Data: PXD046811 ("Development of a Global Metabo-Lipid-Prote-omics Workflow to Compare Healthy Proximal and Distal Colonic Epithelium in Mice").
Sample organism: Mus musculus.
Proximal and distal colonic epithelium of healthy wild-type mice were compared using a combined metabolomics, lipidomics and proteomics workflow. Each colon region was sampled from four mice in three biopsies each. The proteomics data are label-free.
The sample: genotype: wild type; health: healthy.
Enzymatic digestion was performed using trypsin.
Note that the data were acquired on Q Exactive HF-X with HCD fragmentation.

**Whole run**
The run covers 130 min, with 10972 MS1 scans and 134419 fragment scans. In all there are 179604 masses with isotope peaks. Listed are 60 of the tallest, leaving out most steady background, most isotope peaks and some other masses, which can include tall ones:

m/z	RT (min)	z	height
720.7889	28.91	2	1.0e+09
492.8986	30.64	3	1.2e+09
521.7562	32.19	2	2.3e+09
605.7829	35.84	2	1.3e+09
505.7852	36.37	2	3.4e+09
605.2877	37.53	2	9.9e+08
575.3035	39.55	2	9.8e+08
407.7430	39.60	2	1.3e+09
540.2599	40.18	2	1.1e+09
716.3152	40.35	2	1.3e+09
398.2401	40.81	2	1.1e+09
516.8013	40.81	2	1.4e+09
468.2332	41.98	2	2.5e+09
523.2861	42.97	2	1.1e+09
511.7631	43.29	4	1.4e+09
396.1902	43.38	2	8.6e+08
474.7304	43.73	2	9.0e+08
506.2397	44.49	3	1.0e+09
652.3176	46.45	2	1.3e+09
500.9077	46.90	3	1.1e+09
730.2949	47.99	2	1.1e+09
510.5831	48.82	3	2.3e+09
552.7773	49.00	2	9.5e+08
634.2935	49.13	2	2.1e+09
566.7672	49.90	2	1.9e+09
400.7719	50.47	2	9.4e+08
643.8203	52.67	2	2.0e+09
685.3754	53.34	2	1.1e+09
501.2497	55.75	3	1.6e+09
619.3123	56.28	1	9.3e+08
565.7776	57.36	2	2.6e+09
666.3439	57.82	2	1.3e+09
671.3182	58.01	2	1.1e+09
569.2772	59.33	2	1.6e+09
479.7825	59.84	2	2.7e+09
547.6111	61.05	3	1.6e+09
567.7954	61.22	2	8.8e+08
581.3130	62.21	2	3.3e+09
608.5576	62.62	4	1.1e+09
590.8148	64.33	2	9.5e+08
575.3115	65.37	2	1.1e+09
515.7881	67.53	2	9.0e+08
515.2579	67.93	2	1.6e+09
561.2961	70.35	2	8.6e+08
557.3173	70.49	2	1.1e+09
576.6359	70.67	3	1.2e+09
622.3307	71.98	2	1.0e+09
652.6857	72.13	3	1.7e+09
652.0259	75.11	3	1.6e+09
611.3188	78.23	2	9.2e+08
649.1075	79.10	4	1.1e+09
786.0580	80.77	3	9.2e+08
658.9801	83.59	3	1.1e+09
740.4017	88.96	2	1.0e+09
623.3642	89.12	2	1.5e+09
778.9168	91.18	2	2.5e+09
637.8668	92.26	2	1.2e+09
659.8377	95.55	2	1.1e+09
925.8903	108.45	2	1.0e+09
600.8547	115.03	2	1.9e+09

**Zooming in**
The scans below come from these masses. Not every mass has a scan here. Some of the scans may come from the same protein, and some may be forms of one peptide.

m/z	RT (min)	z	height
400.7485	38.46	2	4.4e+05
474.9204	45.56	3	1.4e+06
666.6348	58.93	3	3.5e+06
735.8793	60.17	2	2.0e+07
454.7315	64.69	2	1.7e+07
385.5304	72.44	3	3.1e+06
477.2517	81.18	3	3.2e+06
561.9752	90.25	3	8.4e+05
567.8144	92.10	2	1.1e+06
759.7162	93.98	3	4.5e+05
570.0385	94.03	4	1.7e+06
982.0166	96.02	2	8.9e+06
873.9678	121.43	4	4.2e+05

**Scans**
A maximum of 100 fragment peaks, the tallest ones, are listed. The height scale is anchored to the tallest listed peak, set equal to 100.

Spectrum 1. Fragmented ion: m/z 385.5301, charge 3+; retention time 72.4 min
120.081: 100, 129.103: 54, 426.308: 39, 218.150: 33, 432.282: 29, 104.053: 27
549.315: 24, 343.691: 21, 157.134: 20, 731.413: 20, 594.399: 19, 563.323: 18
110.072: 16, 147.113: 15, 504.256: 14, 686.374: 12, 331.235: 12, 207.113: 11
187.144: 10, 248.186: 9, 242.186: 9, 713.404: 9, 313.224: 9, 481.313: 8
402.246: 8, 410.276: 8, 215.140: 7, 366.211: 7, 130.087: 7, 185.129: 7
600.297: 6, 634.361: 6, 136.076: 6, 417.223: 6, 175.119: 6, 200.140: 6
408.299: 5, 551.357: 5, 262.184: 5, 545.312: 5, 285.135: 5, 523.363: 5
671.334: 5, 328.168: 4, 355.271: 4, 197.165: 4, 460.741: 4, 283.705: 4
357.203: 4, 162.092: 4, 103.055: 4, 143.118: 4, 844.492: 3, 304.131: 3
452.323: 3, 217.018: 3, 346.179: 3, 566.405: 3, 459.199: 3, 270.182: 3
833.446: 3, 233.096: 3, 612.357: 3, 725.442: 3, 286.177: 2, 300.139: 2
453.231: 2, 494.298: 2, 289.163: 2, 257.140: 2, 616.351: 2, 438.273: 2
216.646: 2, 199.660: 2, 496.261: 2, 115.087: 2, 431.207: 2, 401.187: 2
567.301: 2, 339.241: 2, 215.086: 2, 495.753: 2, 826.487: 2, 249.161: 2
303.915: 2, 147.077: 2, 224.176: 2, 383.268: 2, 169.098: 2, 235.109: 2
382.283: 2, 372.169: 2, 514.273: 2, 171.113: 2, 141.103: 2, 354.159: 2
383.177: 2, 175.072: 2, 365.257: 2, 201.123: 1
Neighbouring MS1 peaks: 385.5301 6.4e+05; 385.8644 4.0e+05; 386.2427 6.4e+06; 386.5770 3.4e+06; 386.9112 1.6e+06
Best hit: FSSFHFLNR - 0.99
Protein: Scavenger receptor cysteine-rich domain-containing protein DMBT1 (Dmbt1, Q60997)
Annotated peaks: y1 = 175.119, y2 = 289.163, y3 = 402.246, y4 = 549.315, y5 = 686.374, y5²⁺ = 343.691, y6 = 833.446, y6²⁺ = 417.223, y7²⁺ = 460.741, y8²⁺ = 504.256, b2 = 235.109, b3-H2O = 304.131, a2 = 207.113, SFH-H2O internal = 354.159, SFH internal = 372.169, SSFH internal = 459.199, imm. H = 110.072, imm. F = 120.081
Probably mixed in: ALKIPAMTIAK (3+), giving y1 = 147.113, b2 = 185.129, y2 = 218.150, b3 = 313.224, y3 = 331.235, b4 = 426.308, y4 = 432.282, b5 = 523.363, y5 = 563.323, b6 = 594.399, y6 = 634.361, b7 = 725.442, y7 = 731.413, b8 = 826.487, y8 = 844.492

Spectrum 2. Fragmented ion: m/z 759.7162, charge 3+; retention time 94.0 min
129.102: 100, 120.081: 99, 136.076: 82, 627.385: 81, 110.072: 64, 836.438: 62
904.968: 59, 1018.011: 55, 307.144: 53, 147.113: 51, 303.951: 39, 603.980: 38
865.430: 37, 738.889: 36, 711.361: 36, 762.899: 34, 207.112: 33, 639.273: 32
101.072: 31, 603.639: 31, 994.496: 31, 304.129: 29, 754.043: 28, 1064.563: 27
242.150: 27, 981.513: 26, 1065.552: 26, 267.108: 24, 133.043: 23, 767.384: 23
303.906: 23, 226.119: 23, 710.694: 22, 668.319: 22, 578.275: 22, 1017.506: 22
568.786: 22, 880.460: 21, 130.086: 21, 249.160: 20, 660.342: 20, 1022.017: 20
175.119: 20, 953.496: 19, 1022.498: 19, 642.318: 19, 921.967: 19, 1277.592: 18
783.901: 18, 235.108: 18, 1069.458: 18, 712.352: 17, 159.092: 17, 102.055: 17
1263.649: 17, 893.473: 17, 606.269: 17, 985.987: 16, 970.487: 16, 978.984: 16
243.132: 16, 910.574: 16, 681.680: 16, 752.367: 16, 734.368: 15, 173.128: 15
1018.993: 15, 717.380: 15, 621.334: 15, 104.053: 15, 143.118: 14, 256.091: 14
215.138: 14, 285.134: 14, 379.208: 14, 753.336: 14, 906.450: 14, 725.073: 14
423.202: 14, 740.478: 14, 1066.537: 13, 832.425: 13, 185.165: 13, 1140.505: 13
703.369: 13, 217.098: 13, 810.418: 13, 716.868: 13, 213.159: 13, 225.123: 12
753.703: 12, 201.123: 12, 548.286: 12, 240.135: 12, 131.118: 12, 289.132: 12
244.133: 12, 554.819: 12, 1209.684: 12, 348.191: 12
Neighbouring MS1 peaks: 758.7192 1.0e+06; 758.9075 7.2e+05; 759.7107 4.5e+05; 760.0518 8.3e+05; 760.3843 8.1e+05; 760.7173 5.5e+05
Compared with scan 1, this peptide measures about 1122.56 Da heavier. Shared peaks include that scan's b2. Shifted by that mass, divided by the ion's charge: that scan's y5²⁺ to 904.968 (y14²⁺ here), y7²⁺ to 1022.017 (y16²⁺ here).
Best hit: FSSFHFLNRFPSVYLQC(+57.02)K - 0.99
Protein: Scavenger receptor cysteine-rich domain-containing protein DMBT1 (Dmbt1, Q60997)
Annotated peaks: y1 = 147.113, y2 = 307.144, y4 = 548.286, y6 = 810.418, y8 = 994.496, y12²⁺ = 762.899, y13²⁺ = 836.438, y14²⁺ = 904.968, y16²⁺ = 1022.017, y16³⁺ = 681.680, y17³⁺ = 710.694, b2 = 235.108, b5 = 606.269, b6 = 753.336, b9²⁺ = 568.786, b10²⁺ = 642.318, b12²⁺ = 734.368, b13²⁺ = 783.901, b14²⁺ = 865.430, b15²⁺ = 921.967, y1-H2O = 129.102, y1-NH3 = 130.086, y2-H2O = 289.132, b2-H2O = 217.098, b3-H2O = 304.129, a2 = 207.112, a5 = 578.275, precursor-H2O³⁺ = 753.703, precursor-NH3³⁺ = 754.043, imm. Q = 101.072, imm. H = 110.072, imm. F = 120.081, imm. C(cam) = 133.043, imm. Y = 136.076

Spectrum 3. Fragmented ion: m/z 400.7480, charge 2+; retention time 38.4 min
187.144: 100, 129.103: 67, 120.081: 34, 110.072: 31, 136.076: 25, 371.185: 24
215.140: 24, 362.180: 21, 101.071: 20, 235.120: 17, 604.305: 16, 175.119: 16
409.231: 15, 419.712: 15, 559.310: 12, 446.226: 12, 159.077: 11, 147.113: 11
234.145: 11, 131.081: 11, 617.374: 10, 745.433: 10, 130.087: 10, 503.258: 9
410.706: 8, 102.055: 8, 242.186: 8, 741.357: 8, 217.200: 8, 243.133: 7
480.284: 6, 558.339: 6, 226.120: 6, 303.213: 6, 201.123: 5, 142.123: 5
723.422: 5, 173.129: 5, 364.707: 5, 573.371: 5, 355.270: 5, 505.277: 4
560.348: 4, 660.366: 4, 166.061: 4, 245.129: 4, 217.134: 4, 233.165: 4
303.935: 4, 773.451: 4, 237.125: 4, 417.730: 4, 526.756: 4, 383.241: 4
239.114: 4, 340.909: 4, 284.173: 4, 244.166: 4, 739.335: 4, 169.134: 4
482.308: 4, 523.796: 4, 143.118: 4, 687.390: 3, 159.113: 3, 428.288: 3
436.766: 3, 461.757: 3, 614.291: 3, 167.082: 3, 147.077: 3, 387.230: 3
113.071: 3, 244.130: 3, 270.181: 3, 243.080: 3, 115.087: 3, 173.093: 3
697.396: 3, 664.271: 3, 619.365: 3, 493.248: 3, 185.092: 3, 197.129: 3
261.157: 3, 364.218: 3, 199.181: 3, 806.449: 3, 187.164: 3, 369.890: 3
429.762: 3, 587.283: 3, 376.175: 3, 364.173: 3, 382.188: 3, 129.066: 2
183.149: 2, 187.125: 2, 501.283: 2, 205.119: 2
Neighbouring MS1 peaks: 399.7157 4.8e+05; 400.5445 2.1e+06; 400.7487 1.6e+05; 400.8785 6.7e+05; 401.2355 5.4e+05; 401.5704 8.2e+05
Best hit: LKIPDSK - 0.90
Protein: U8 snoRNA-decapping enzyme (Nudt16, Q6P3D0)
Annotated peaks: y1 = 147.113, y2 = 234.145, y4 = 446.226, y5 = 559.310, b2 = 242.186, b3 = 355.270, y1-H2O = 129.103, y1-NH3 = 130.087

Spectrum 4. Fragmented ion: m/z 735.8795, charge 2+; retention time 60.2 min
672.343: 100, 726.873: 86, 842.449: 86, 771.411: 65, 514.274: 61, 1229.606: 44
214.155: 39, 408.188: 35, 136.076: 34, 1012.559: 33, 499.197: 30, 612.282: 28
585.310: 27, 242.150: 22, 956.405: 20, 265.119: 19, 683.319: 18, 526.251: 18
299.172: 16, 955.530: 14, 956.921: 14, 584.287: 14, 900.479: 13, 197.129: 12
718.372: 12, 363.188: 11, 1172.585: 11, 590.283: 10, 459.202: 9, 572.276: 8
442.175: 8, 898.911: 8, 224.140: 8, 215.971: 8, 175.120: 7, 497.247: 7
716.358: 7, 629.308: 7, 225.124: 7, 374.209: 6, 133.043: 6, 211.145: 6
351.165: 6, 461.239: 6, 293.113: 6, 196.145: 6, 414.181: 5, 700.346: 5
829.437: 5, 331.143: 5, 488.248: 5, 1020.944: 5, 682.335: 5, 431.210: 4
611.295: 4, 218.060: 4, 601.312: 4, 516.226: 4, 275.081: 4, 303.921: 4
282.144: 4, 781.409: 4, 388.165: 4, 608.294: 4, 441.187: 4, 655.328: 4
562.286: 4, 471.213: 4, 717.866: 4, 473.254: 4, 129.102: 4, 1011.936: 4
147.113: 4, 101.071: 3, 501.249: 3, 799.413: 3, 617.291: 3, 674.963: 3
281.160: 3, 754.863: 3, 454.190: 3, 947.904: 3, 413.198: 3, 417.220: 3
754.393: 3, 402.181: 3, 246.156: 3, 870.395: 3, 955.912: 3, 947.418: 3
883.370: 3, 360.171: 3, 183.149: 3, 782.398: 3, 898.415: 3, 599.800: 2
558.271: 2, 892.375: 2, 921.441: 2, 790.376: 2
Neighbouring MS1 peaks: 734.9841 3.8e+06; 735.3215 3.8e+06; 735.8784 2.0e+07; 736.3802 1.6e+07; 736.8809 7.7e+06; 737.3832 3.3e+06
Best hit: QLGC(+57.02)GLAVSAPGNAR - 0.99
Protein: Scavenger receptor cysteine-rich domain-containing protein DMBT1 (Dmbt1, Q60997)
Annotated peaks: y1 = 175.120, y2 = 246.156, y4 = 417.220, y5 = 514.274, y6 = 585.310, y7 = 672.343, y8 = 771.411, y9 = 842.449, y10 = 955.530, y11 = 1012.559, y12 = 1172.585, y13 = 1229.606, b2 = 242.150, b3 = 299.172, b4 = 459.202, b5 = 516.226, b6 = 629.308, b7 = 700.346, b8 = 799.413, y5-NH3 = 497.247, b2-H2O = 224.140, b2-NH3 = 225.124, b3-H2O = 281.160, b3-NH3 = 282.144, b4-H2O = 441.187, b4-NH3 = 442.175, b5-NH3 = 499.197, b6-H2O = 611.295, b6-NH3 = 612.282, b7-H2O = 682.335, b7-NH3 = 683.319, b8-H2O = 781.409, a1 = 101.071, a2 = 214.155, a4 = 431.210, a6 = 601.312, precursor-H2O²⁺ = 726.873, GC(+57.02) internal = 218.060, GC(+57.02)G internal = 275.081, LGC(+57.02) internal = 331.143, LGC(+57.02)G internal = 388.165, C(+57.02)GLA internal = 402.181, imm. C(cam) = 133.043
Probably mixed in: VGAENVAIVEPSER (2+), giving y4 = 488.248, y5 = 617.291, y6 = 716.358, y7 = 829.437, y8 = 900.479

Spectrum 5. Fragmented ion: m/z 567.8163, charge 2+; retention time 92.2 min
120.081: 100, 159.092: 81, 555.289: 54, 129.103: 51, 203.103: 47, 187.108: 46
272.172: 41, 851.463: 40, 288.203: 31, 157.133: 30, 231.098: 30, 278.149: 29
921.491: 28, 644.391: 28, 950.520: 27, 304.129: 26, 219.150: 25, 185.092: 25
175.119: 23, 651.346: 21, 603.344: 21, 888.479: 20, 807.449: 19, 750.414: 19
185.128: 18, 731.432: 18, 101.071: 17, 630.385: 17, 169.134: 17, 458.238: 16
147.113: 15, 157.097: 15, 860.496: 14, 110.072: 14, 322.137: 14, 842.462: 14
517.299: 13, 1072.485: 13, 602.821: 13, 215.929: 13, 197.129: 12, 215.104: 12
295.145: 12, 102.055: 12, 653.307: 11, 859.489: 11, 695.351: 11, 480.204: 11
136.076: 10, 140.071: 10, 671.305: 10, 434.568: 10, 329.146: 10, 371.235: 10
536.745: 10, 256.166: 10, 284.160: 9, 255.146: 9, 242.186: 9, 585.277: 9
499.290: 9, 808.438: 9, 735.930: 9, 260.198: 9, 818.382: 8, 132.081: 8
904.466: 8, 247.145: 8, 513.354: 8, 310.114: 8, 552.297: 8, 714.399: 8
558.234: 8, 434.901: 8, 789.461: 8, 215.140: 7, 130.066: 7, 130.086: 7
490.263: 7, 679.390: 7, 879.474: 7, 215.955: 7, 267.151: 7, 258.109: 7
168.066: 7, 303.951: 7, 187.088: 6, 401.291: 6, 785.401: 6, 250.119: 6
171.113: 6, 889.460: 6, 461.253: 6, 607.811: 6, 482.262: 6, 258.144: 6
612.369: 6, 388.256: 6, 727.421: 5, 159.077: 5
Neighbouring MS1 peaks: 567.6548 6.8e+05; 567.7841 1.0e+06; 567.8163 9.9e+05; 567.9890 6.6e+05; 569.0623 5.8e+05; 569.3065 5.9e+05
Best hit: SPVTFLSDLR - 0.85
Protein: CCR4-NOT transcription complex subunit 1 (Cnot1, Q6ZQ08)
Annotated peaks: y1 = 175.119, y2 = 288.203, y4 = 490.263, y5 = 603.344, y6 = 750.414, y7 = 851.463, y8 = 950.520, b2 = 185.092, b3 = 284.160, a2 = 157.097, a3 = 256.166, imm. F = 120.081

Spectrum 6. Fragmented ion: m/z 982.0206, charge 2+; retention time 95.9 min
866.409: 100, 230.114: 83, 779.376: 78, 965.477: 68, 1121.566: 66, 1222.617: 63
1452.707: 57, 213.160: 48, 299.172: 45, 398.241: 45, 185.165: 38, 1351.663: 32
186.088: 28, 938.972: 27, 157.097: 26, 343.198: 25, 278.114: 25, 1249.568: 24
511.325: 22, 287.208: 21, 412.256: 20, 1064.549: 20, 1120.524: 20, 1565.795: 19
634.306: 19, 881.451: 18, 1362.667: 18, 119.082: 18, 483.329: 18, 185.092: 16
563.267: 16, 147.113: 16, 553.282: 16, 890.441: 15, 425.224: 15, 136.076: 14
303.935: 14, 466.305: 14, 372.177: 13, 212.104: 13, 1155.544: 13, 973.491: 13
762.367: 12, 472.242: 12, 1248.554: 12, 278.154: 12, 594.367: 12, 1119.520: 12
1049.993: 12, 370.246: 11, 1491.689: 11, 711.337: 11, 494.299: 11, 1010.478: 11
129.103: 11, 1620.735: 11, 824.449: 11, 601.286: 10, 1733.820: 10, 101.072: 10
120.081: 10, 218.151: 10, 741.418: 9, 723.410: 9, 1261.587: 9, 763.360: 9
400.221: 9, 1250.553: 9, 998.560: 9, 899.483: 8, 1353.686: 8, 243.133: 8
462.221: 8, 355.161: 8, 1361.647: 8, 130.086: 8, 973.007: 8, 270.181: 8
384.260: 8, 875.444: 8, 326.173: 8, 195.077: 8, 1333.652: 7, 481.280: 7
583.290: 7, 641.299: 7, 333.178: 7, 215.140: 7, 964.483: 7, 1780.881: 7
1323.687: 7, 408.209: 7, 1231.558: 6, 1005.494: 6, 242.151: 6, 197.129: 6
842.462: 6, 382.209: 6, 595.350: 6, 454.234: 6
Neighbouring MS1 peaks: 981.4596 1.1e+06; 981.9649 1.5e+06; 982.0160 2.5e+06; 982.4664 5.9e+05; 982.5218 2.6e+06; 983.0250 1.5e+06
Best hit: VLGQLTETGVVSPEQFMK - 0.90
Protein: Glucosamine 6-phosphate N-acetyltransferase (Gnpnat1, Q9JK38)
Annotated peaks: y1 = 147.113, y2 = 278.154, y3 = 425.224, y4 = 553.282, y6 = 779.376, y7 = 866.409, y8 = 965.477, y9 = 1064.549, y10 = 1121.566, y11 = 1222.617, y12 = 1351.663, y13 = 1452.707, y14 = 1565.795, b2 = 213.160, b3 = 270.181, b4 = 398.241, b5 = 511.325, b7 = 741.418, b8 = 842.462, b9 = 899.483, b10 = 998.560, y1-H2O = 129.103, y1-NH3 = 130.086, y12-H2O = 1333.652, b5-NH3 = 494.299, b6-H2O = 594.367, b6-NH3 = 595.350, b7-H2O = 723.410, b8-H2O = 824.449, a2 = 185.165, a4 = 370.246, a5 = 483.329, precursor-H2O²⁺ = 973.007, GV internal = 157.097, SP internal = 185.092, GQ internal = 186.088, LT-H2O internal = 197.129, LT internal = 215.140, QL internal = 242.151, LGQ internal = 299.172, PEQ internal = 355.161, GQLT internal = 400.221, LGQL internal = 412.256, imm. Q = 101.072, imm. F = 120.081
Probably mixed in: TQLEELEDELQATEDAK (2+), giving y2 = 218.151, b2 = 230.114, y3 = 333.178, b3 = 343.198, y4 = 462.221, b4 = 472.242, y5 = 563.267, b5 = 601.286, y6 = 634.306, y7 = 762.367, y8 = 875.444, y10 = 1119.520, y11 = 1248.554, y12 = 1361.647

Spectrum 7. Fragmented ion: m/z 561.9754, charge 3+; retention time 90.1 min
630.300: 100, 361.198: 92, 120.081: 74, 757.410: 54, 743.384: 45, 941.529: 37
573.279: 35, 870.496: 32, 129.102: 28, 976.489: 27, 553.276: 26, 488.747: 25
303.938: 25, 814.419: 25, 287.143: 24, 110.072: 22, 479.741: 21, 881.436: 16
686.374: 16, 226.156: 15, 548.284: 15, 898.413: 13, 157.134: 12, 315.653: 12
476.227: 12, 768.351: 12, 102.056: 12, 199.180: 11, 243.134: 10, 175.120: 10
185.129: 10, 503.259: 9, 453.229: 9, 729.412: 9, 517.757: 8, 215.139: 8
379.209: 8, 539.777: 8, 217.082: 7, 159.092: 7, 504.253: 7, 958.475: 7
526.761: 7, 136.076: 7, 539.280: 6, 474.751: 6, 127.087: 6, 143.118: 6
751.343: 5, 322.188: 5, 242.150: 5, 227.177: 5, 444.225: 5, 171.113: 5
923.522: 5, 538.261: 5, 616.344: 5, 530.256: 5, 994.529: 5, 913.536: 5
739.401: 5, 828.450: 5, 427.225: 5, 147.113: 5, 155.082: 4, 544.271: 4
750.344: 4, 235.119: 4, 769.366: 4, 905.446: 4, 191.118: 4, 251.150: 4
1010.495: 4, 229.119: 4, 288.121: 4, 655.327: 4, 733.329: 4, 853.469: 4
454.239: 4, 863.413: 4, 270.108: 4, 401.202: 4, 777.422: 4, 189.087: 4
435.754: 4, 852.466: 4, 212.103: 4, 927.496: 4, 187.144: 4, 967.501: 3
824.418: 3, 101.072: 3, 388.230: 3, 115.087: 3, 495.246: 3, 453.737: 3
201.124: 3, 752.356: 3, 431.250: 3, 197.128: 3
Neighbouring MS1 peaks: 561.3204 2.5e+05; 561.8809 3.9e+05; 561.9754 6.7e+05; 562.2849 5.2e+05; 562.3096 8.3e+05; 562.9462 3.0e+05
Best hit: KVELSEALALGPDWR - 0.99
Protein: U8 snoRNA-decapping enzyme (Nudt16, Q6P3D0)
Annotated peaks: y1 = 175.120, y2 = 361.198, y3 = 476.227, y4 = 573.279, y4²⁺ = 287.143, y5 = 630.300, y5²⁺ = 315.653, y6 = 743.384, y7 = 814.419, y8 = 927.496, b6 = 686.374, b7 = 757.410, b7²⁺ = 379.209, b8 = 870.496, b8²⁺ = 435.754, b9 = 941.529, b7-H2O = 739.401, b8-NH3 = 853.469, b9-H2O = 923.522, a7 = 729.412, a9 = 913.536, GP-CO internal = 127.087, LG-CO internal = 143.118, GP internal = 155.082, AL-CO internal = 157.134, LG internal = 171.113, AL internal = 185.129, SE-CO internal = 189.087, LS internal = 201.124, EL-CO internal = 215.139, SE internal = 217.082, VE internal = 229.119, ALG internal = 242.150, EL internal = 243.134, GPD internal = 270.108, SEA internal = 288.121, LSEA internal = 401.202, imm. E = 102.056, imm. W = 159.092

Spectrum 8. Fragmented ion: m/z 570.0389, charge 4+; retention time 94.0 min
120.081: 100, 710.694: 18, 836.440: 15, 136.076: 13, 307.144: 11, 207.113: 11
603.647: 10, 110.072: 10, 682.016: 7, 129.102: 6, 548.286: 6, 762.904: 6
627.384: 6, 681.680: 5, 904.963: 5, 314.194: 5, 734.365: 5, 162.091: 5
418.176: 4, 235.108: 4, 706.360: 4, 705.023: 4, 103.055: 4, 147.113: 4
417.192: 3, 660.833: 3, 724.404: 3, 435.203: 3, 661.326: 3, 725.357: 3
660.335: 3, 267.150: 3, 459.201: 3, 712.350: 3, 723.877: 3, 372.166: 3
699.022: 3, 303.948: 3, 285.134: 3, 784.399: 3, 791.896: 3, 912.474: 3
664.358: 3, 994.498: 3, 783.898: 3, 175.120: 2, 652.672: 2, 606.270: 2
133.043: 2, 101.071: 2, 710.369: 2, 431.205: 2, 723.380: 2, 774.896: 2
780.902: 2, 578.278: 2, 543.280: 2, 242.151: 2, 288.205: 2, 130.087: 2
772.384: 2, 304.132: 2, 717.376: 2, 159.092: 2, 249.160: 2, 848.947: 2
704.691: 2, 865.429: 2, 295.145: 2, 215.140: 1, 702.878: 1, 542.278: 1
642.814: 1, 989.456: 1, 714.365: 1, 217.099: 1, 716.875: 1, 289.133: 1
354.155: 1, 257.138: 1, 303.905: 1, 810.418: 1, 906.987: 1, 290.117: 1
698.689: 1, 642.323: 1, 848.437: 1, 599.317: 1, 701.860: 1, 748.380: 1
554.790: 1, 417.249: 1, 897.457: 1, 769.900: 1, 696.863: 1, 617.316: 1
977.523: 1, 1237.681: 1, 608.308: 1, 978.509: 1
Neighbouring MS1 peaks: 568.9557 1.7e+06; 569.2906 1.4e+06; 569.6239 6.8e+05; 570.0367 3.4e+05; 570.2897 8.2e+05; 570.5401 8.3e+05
Same neutral mass as scan 2, at another charge and at about the same time. Shared peaks include scan 2's y4, y6, y8, y12²⁺, y13²⁺, y14²⁺, y16³⁺ and y17³⁺.
Best hit: FSSFHFLNRFPSVYLQC(+57.02)K - 0.99
Protein: Scavenger receptor cysteine-rich domain-containing protein DMBT1 (Dmbt1, Q60997)
Annotated peaks: y1 = 147.113, y2 = 307.144, y3 = 435.203, y4 = 548.286, y6 = 810.418, y7 = 897.457, y8 = 994.498, y11²⁺ = 706.360, y12²⁺ = 762.904, y13²⁺ = 836.440, y14²⁺ = 904.963, y14³⁺ = 603.647, y15²⁺ = 978.509, y15³⁺ = 652.672, y16³⁺ = 681.680, y17³⁺ = 710.694, b2 = 235.108, b5 = 606.270, b10²⁺ = 642.323, b12²⁺ = 734.365, b13²⁺ = 783.898, b14²⁺ = 865.429, y1-H2O = 129.102, y1-NH3 = 130.087, y2-H2O = 289.133, y2-NH3 = 290.117, y3-H2O = 417.192, y3-NH3 = 418.176, b2-H2O = 217.099, b3-H2O = 304.132, b12-H2O²⁺ = 725.357, b13-H2O²⁺ = 774.896, a2 = 207.113, LQ internal = 242.151, FH-CO internal = 257.138, FH internal = 285.134, SFH-H2O internal = 354.155, SFH internal = 372.166, SSFH internal = 459.201, imm. Q = 101.071, imm. H = 110.072, imm. F = 120.081, imm. C(cam) = 133.043, imm. Y = 136.076, y16³⁺ 13C = 682.016, b13²⁺ 13C = 784.399

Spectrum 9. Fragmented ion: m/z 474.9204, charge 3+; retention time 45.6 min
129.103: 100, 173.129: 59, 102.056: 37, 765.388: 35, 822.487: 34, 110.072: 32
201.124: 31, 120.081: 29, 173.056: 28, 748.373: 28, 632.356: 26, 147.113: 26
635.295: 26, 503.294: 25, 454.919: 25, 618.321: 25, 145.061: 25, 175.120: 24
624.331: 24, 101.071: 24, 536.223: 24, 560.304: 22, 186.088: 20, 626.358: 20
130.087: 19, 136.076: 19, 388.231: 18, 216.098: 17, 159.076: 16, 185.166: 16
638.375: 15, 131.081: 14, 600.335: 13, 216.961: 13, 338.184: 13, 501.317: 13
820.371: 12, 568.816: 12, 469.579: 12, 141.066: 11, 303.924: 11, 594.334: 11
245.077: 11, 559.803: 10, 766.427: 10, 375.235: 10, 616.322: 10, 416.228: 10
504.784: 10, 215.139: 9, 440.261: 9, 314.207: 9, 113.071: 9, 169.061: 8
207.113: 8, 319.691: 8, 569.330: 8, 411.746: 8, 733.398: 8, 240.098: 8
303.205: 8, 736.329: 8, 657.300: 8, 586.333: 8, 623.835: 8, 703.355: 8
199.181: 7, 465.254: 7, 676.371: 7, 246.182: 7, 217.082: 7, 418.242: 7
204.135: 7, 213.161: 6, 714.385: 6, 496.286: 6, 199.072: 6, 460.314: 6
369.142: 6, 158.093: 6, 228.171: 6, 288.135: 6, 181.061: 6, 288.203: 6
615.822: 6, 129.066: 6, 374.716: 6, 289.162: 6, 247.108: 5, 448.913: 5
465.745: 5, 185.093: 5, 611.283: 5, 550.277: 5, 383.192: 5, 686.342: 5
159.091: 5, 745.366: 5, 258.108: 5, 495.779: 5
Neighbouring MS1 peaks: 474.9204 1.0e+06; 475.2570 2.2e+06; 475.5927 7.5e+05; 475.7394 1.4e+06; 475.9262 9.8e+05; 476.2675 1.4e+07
Best hit: ASQQEIQHIVNR - 0.99
Protein: CCR4-NOT transcription complex subunit 1 (Cnot1, Q6ZQ08)
Annotated peaks: y1 = 175.120, y2 = 289.162, y3 = 388.231, y4 = 501.317, y5 = 638.375, y5²⁺ = 319.691, y6 = 766.427, y7²⁺ = 440.261, y8²⁺ = 504.784, y9²⁺ = 568.816, b2 = 159.076, y1-NH3 = 158.093, y8-H2O²⁺ = 495.779, y9-H2O²⁺ = 559.803, y9-NH3²⁺ = 560.304, y10-H2O²⁺ = 623.835, y10-NH3²⁺ = 624.331, b2-H2O = 141.066, b11-H2O²⁺ = 615.822, a2 = 131.081, imm. Q = 101.071, imm. E = 102.056, imm. H = 110.072

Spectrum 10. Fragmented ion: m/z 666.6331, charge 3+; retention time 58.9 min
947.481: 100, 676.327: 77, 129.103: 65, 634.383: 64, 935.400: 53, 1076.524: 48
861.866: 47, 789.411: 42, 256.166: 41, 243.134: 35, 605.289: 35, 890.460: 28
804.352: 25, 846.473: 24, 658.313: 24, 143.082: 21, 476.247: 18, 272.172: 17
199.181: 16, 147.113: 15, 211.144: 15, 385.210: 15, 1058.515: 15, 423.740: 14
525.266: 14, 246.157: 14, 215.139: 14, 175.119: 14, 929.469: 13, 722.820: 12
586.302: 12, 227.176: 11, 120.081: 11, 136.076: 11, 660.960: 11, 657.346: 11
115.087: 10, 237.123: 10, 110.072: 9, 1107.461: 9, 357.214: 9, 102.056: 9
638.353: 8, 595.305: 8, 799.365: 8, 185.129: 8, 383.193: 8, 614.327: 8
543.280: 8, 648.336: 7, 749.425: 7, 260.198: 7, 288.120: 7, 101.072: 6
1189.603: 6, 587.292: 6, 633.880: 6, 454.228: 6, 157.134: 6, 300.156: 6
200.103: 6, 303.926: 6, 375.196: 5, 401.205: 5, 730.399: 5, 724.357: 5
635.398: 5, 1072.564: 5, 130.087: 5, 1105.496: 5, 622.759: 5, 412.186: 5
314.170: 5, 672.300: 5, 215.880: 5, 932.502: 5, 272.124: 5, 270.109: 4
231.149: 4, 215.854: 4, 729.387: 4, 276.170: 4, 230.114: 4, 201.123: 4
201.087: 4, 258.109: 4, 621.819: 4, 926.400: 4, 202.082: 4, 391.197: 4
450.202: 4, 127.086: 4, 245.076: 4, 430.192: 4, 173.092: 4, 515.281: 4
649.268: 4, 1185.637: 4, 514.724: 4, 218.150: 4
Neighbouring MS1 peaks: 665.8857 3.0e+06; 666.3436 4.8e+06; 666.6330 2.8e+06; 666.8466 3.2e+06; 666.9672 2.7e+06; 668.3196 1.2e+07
Best hit: KFDYTVSEENYMC(+57.02)RR - 0.95
Protein: Glucosamine 6-phosphate N-acetyltransferase (Gnpnat1, Q9JK38)
Annotated peaks: y1 = 175.119, y6²⁺ = 450.202, y7²⁺ = 514.724, y9²⁺ = 622.759, y10²⁺ = 672.300, y11²⁺ = 722.820, y12²⁺ = 804.352, y13²⁺ = 861.866, y14²⁺ = 935.400, b2 = 276.170, b3 = 391.197, y14-H2O²⁺ = 926.400, precursor-NH3³⁺ = 660.960, imm. E = 102.056, imm. F = 120.081, imm. Y = 136.076
Probably mixed in: AALEGTLAETEAR (2+), giving b2 = 143.082, y2 = 246.157, b3 = 256.166, y3 = 375.196, b4 = 385.210, y4 = 476.247, b6 = 543.280, y5 = 605.289, y6 = 676.327, y7 = 789.411, y8 = 890.460, y9 = 947.481, y10 = 1076.524, y11 = 1189.603

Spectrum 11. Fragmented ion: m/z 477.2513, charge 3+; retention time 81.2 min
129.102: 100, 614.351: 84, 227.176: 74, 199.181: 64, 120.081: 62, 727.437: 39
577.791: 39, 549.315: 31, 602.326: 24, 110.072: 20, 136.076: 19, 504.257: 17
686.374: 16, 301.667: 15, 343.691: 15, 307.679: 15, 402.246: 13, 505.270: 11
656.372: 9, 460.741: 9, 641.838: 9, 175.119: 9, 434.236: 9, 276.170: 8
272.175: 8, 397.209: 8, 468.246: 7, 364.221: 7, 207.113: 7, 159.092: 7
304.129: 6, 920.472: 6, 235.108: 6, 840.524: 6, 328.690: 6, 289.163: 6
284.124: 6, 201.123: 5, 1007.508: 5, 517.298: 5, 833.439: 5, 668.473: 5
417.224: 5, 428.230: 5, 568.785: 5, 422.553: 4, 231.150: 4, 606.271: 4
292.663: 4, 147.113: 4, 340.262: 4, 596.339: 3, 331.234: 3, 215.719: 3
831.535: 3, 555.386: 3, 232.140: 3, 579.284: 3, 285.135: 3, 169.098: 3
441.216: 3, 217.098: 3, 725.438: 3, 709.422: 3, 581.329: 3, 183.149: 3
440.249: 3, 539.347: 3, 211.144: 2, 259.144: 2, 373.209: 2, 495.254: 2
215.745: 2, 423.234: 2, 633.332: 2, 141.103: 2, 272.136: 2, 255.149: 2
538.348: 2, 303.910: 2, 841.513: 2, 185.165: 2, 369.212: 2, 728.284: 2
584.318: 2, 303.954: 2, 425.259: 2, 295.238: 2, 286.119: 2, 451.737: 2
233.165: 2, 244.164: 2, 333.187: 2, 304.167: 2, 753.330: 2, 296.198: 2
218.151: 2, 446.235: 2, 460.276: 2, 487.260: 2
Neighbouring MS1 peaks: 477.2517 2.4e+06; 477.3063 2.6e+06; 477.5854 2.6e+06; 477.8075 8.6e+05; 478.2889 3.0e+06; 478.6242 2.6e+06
Against scan 1, the neutral mass is about 275.16 Da heavier. Recurring here: scan 1's y3, y4, y5, y5²⁺, y6, y6²⁺, y7²⁺ and y8²⁺.
Best hit: FKFSSFHFLNR - 0.99
Protein: Scavenger receptor cysteine-rich domain-containing protein DMBT1 (Dmbt1, Q60997)
Annotated peaks: y1 = 175.119, y2 = 289.163, y3 = 402.246, y4 = 549.315, y5 = 686.374, y5²⁺ = 343.691, y6 = 833.439, y6²⁺ = 417.224, y7 = 920.472, y7²⁺ = 460.741, y8 = 1007.508, y8²⁺ = 504.257, y9²⁺ = 577.791, y10²⁺ = 641.838, y10³⁺ = 428.230, b2 = 276.170, b7²⁺ = 441.216, y2-NH3 = 272.136, y7-H2O²⁺ = 451.737, y8-H2O²⁺ = 495.254, y9-H2O²⁺ = 568.785, b2-NH3 = 259.144, imm. H = 110.072, imm. F = 120.081

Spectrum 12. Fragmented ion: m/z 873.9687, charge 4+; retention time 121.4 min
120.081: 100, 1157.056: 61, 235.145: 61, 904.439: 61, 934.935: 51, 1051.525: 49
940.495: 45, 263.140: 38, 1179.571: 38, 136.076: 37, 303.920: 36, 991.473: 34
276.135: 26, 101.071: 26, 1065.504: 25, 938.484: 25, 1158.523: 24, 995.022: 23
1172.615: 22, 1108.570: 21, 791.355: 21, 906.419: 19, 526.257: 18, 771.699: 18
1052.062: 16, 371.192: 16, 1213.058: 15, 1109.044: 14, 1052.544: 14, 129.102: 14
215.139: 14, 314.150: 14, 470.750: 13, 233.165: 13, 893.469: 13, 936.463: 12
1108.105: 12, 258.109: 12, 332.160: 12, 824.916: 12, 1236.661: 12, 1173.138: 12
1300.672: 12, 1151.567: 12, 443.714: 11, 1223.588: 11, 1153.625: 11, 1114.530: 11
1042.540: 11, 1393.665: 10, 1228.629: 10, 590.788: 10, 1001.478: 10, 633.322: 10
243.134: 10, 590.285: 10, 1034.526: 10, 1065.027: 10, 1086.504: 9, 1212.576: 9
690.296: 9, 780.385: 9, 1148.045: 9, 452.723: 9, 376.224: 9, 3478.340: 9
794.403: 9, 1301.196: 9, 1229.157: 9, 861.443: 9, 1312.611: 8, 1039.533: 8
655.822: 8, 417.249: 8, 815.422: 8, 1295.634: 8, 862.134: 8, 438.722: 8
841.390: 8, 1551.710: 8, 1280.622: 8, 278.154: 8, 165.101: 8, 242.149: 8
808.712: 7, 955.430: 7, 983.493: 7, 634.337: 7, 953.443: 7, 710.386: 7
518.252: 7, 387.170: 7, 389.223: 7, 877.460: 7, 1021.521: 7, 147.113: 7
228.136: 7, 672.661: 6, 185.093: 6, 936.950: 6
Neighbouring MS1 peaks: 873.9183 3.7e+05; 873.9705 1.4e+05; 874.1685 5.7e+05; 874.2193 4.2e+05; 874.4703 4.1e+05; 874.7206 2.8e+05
Best hit: YVLEQFLQQELLINITEHELVPEHVVMTK - 0.90
Protein: DNA-directed RNA polymerases I, II, and III subunit RPABC1 (Polr2e, Q80UW8)
Annotated peaks: y1 = 147.113, y8 = 940.495, y8²⁺ = 470.750, y14²⁺ = 824.916, y16²⁺ = 938.484, y17²⁺ = 995.022, y19²⁺ = 1108.105, y20²⁺ = 1172.615, y21²⁺ = 1236.661, y22²⁺ = 1300.672, b2 = 263.140, b3 = 376.224, b5 = 633.322, b6 = 780.385, b7 = 893.469, b8 = 1021.521, y1-H2O = 129.102, a2 = 235.145, VMT-H2O internal = 314.150, VMT internal = 332.160, LEQ internal = 371.192, imm. Q = 101.071, imm. F = 120.081, imm. Y = 136.076

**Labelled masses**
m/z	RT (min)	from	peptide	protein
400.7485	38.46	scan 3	LKIPDSK	Nudt16
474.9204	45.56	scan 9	ASQQEIQHIVNR	Cnot1
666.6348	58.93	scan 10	KFDYTVSEENYMC(+57.02)RR	Gnpnat1
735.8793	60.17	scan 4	QLGC(+57.02)GLAVSAPGNAR	Dmbt1
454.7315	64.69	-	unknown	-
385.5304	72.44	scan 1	FSSFHFLNR	Dmbt1
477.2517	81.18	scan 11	FKFSSFHFLNR	Dmbt1
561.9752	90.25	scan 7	KVELSEALALGPDWR	Nudt16
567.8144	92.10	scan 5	SPVTFLSDLR	Cnot1
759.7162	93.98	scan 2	FSSFHFLNRFPSVYLQC(+57.02)K	Dmbt1
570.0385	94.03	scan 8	FSSFHFLNRFPSVYLQC(+57.02)K	Dmbt1
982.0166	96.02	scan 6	VLGQLTETGVVSPEQFMK	Gnpnat1
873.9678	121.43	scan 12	YVLEQFLQQELLINITEHELVPEHVVMTK	Polr2e

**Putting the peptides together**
- Scans 1, 2, 4, 8 and 11: 4 peptides of Scavenger receptor cysteine-rich domain-containing protein DMBT1 (Dmbt1, Q60997). These scans cover residues 77-91 and 1960-1979 of its 2085 residues.
- Scans 3 and 7: 2 peptides of U8 snoRNA-decapping enzyme (Nudt16, Q6P3D0). These scans cover residues 6-20 and 189-195 of its 195 residues.
- Scans 5 and 9: 2 peptides of CCR4-NOT transcription complex subunit 1 (Cnot1, Q6ZQ08). These scans cover residues 27-38 and 2187-2196 of its 2375 residues.
- Scans 6 and 10: 2 peptides of Glucosamine 6-phosphate N-acetyltransferase (Gnpnat1, Q9JK38). These scans cover residues 56-73 and 167-181 of its 184 residues.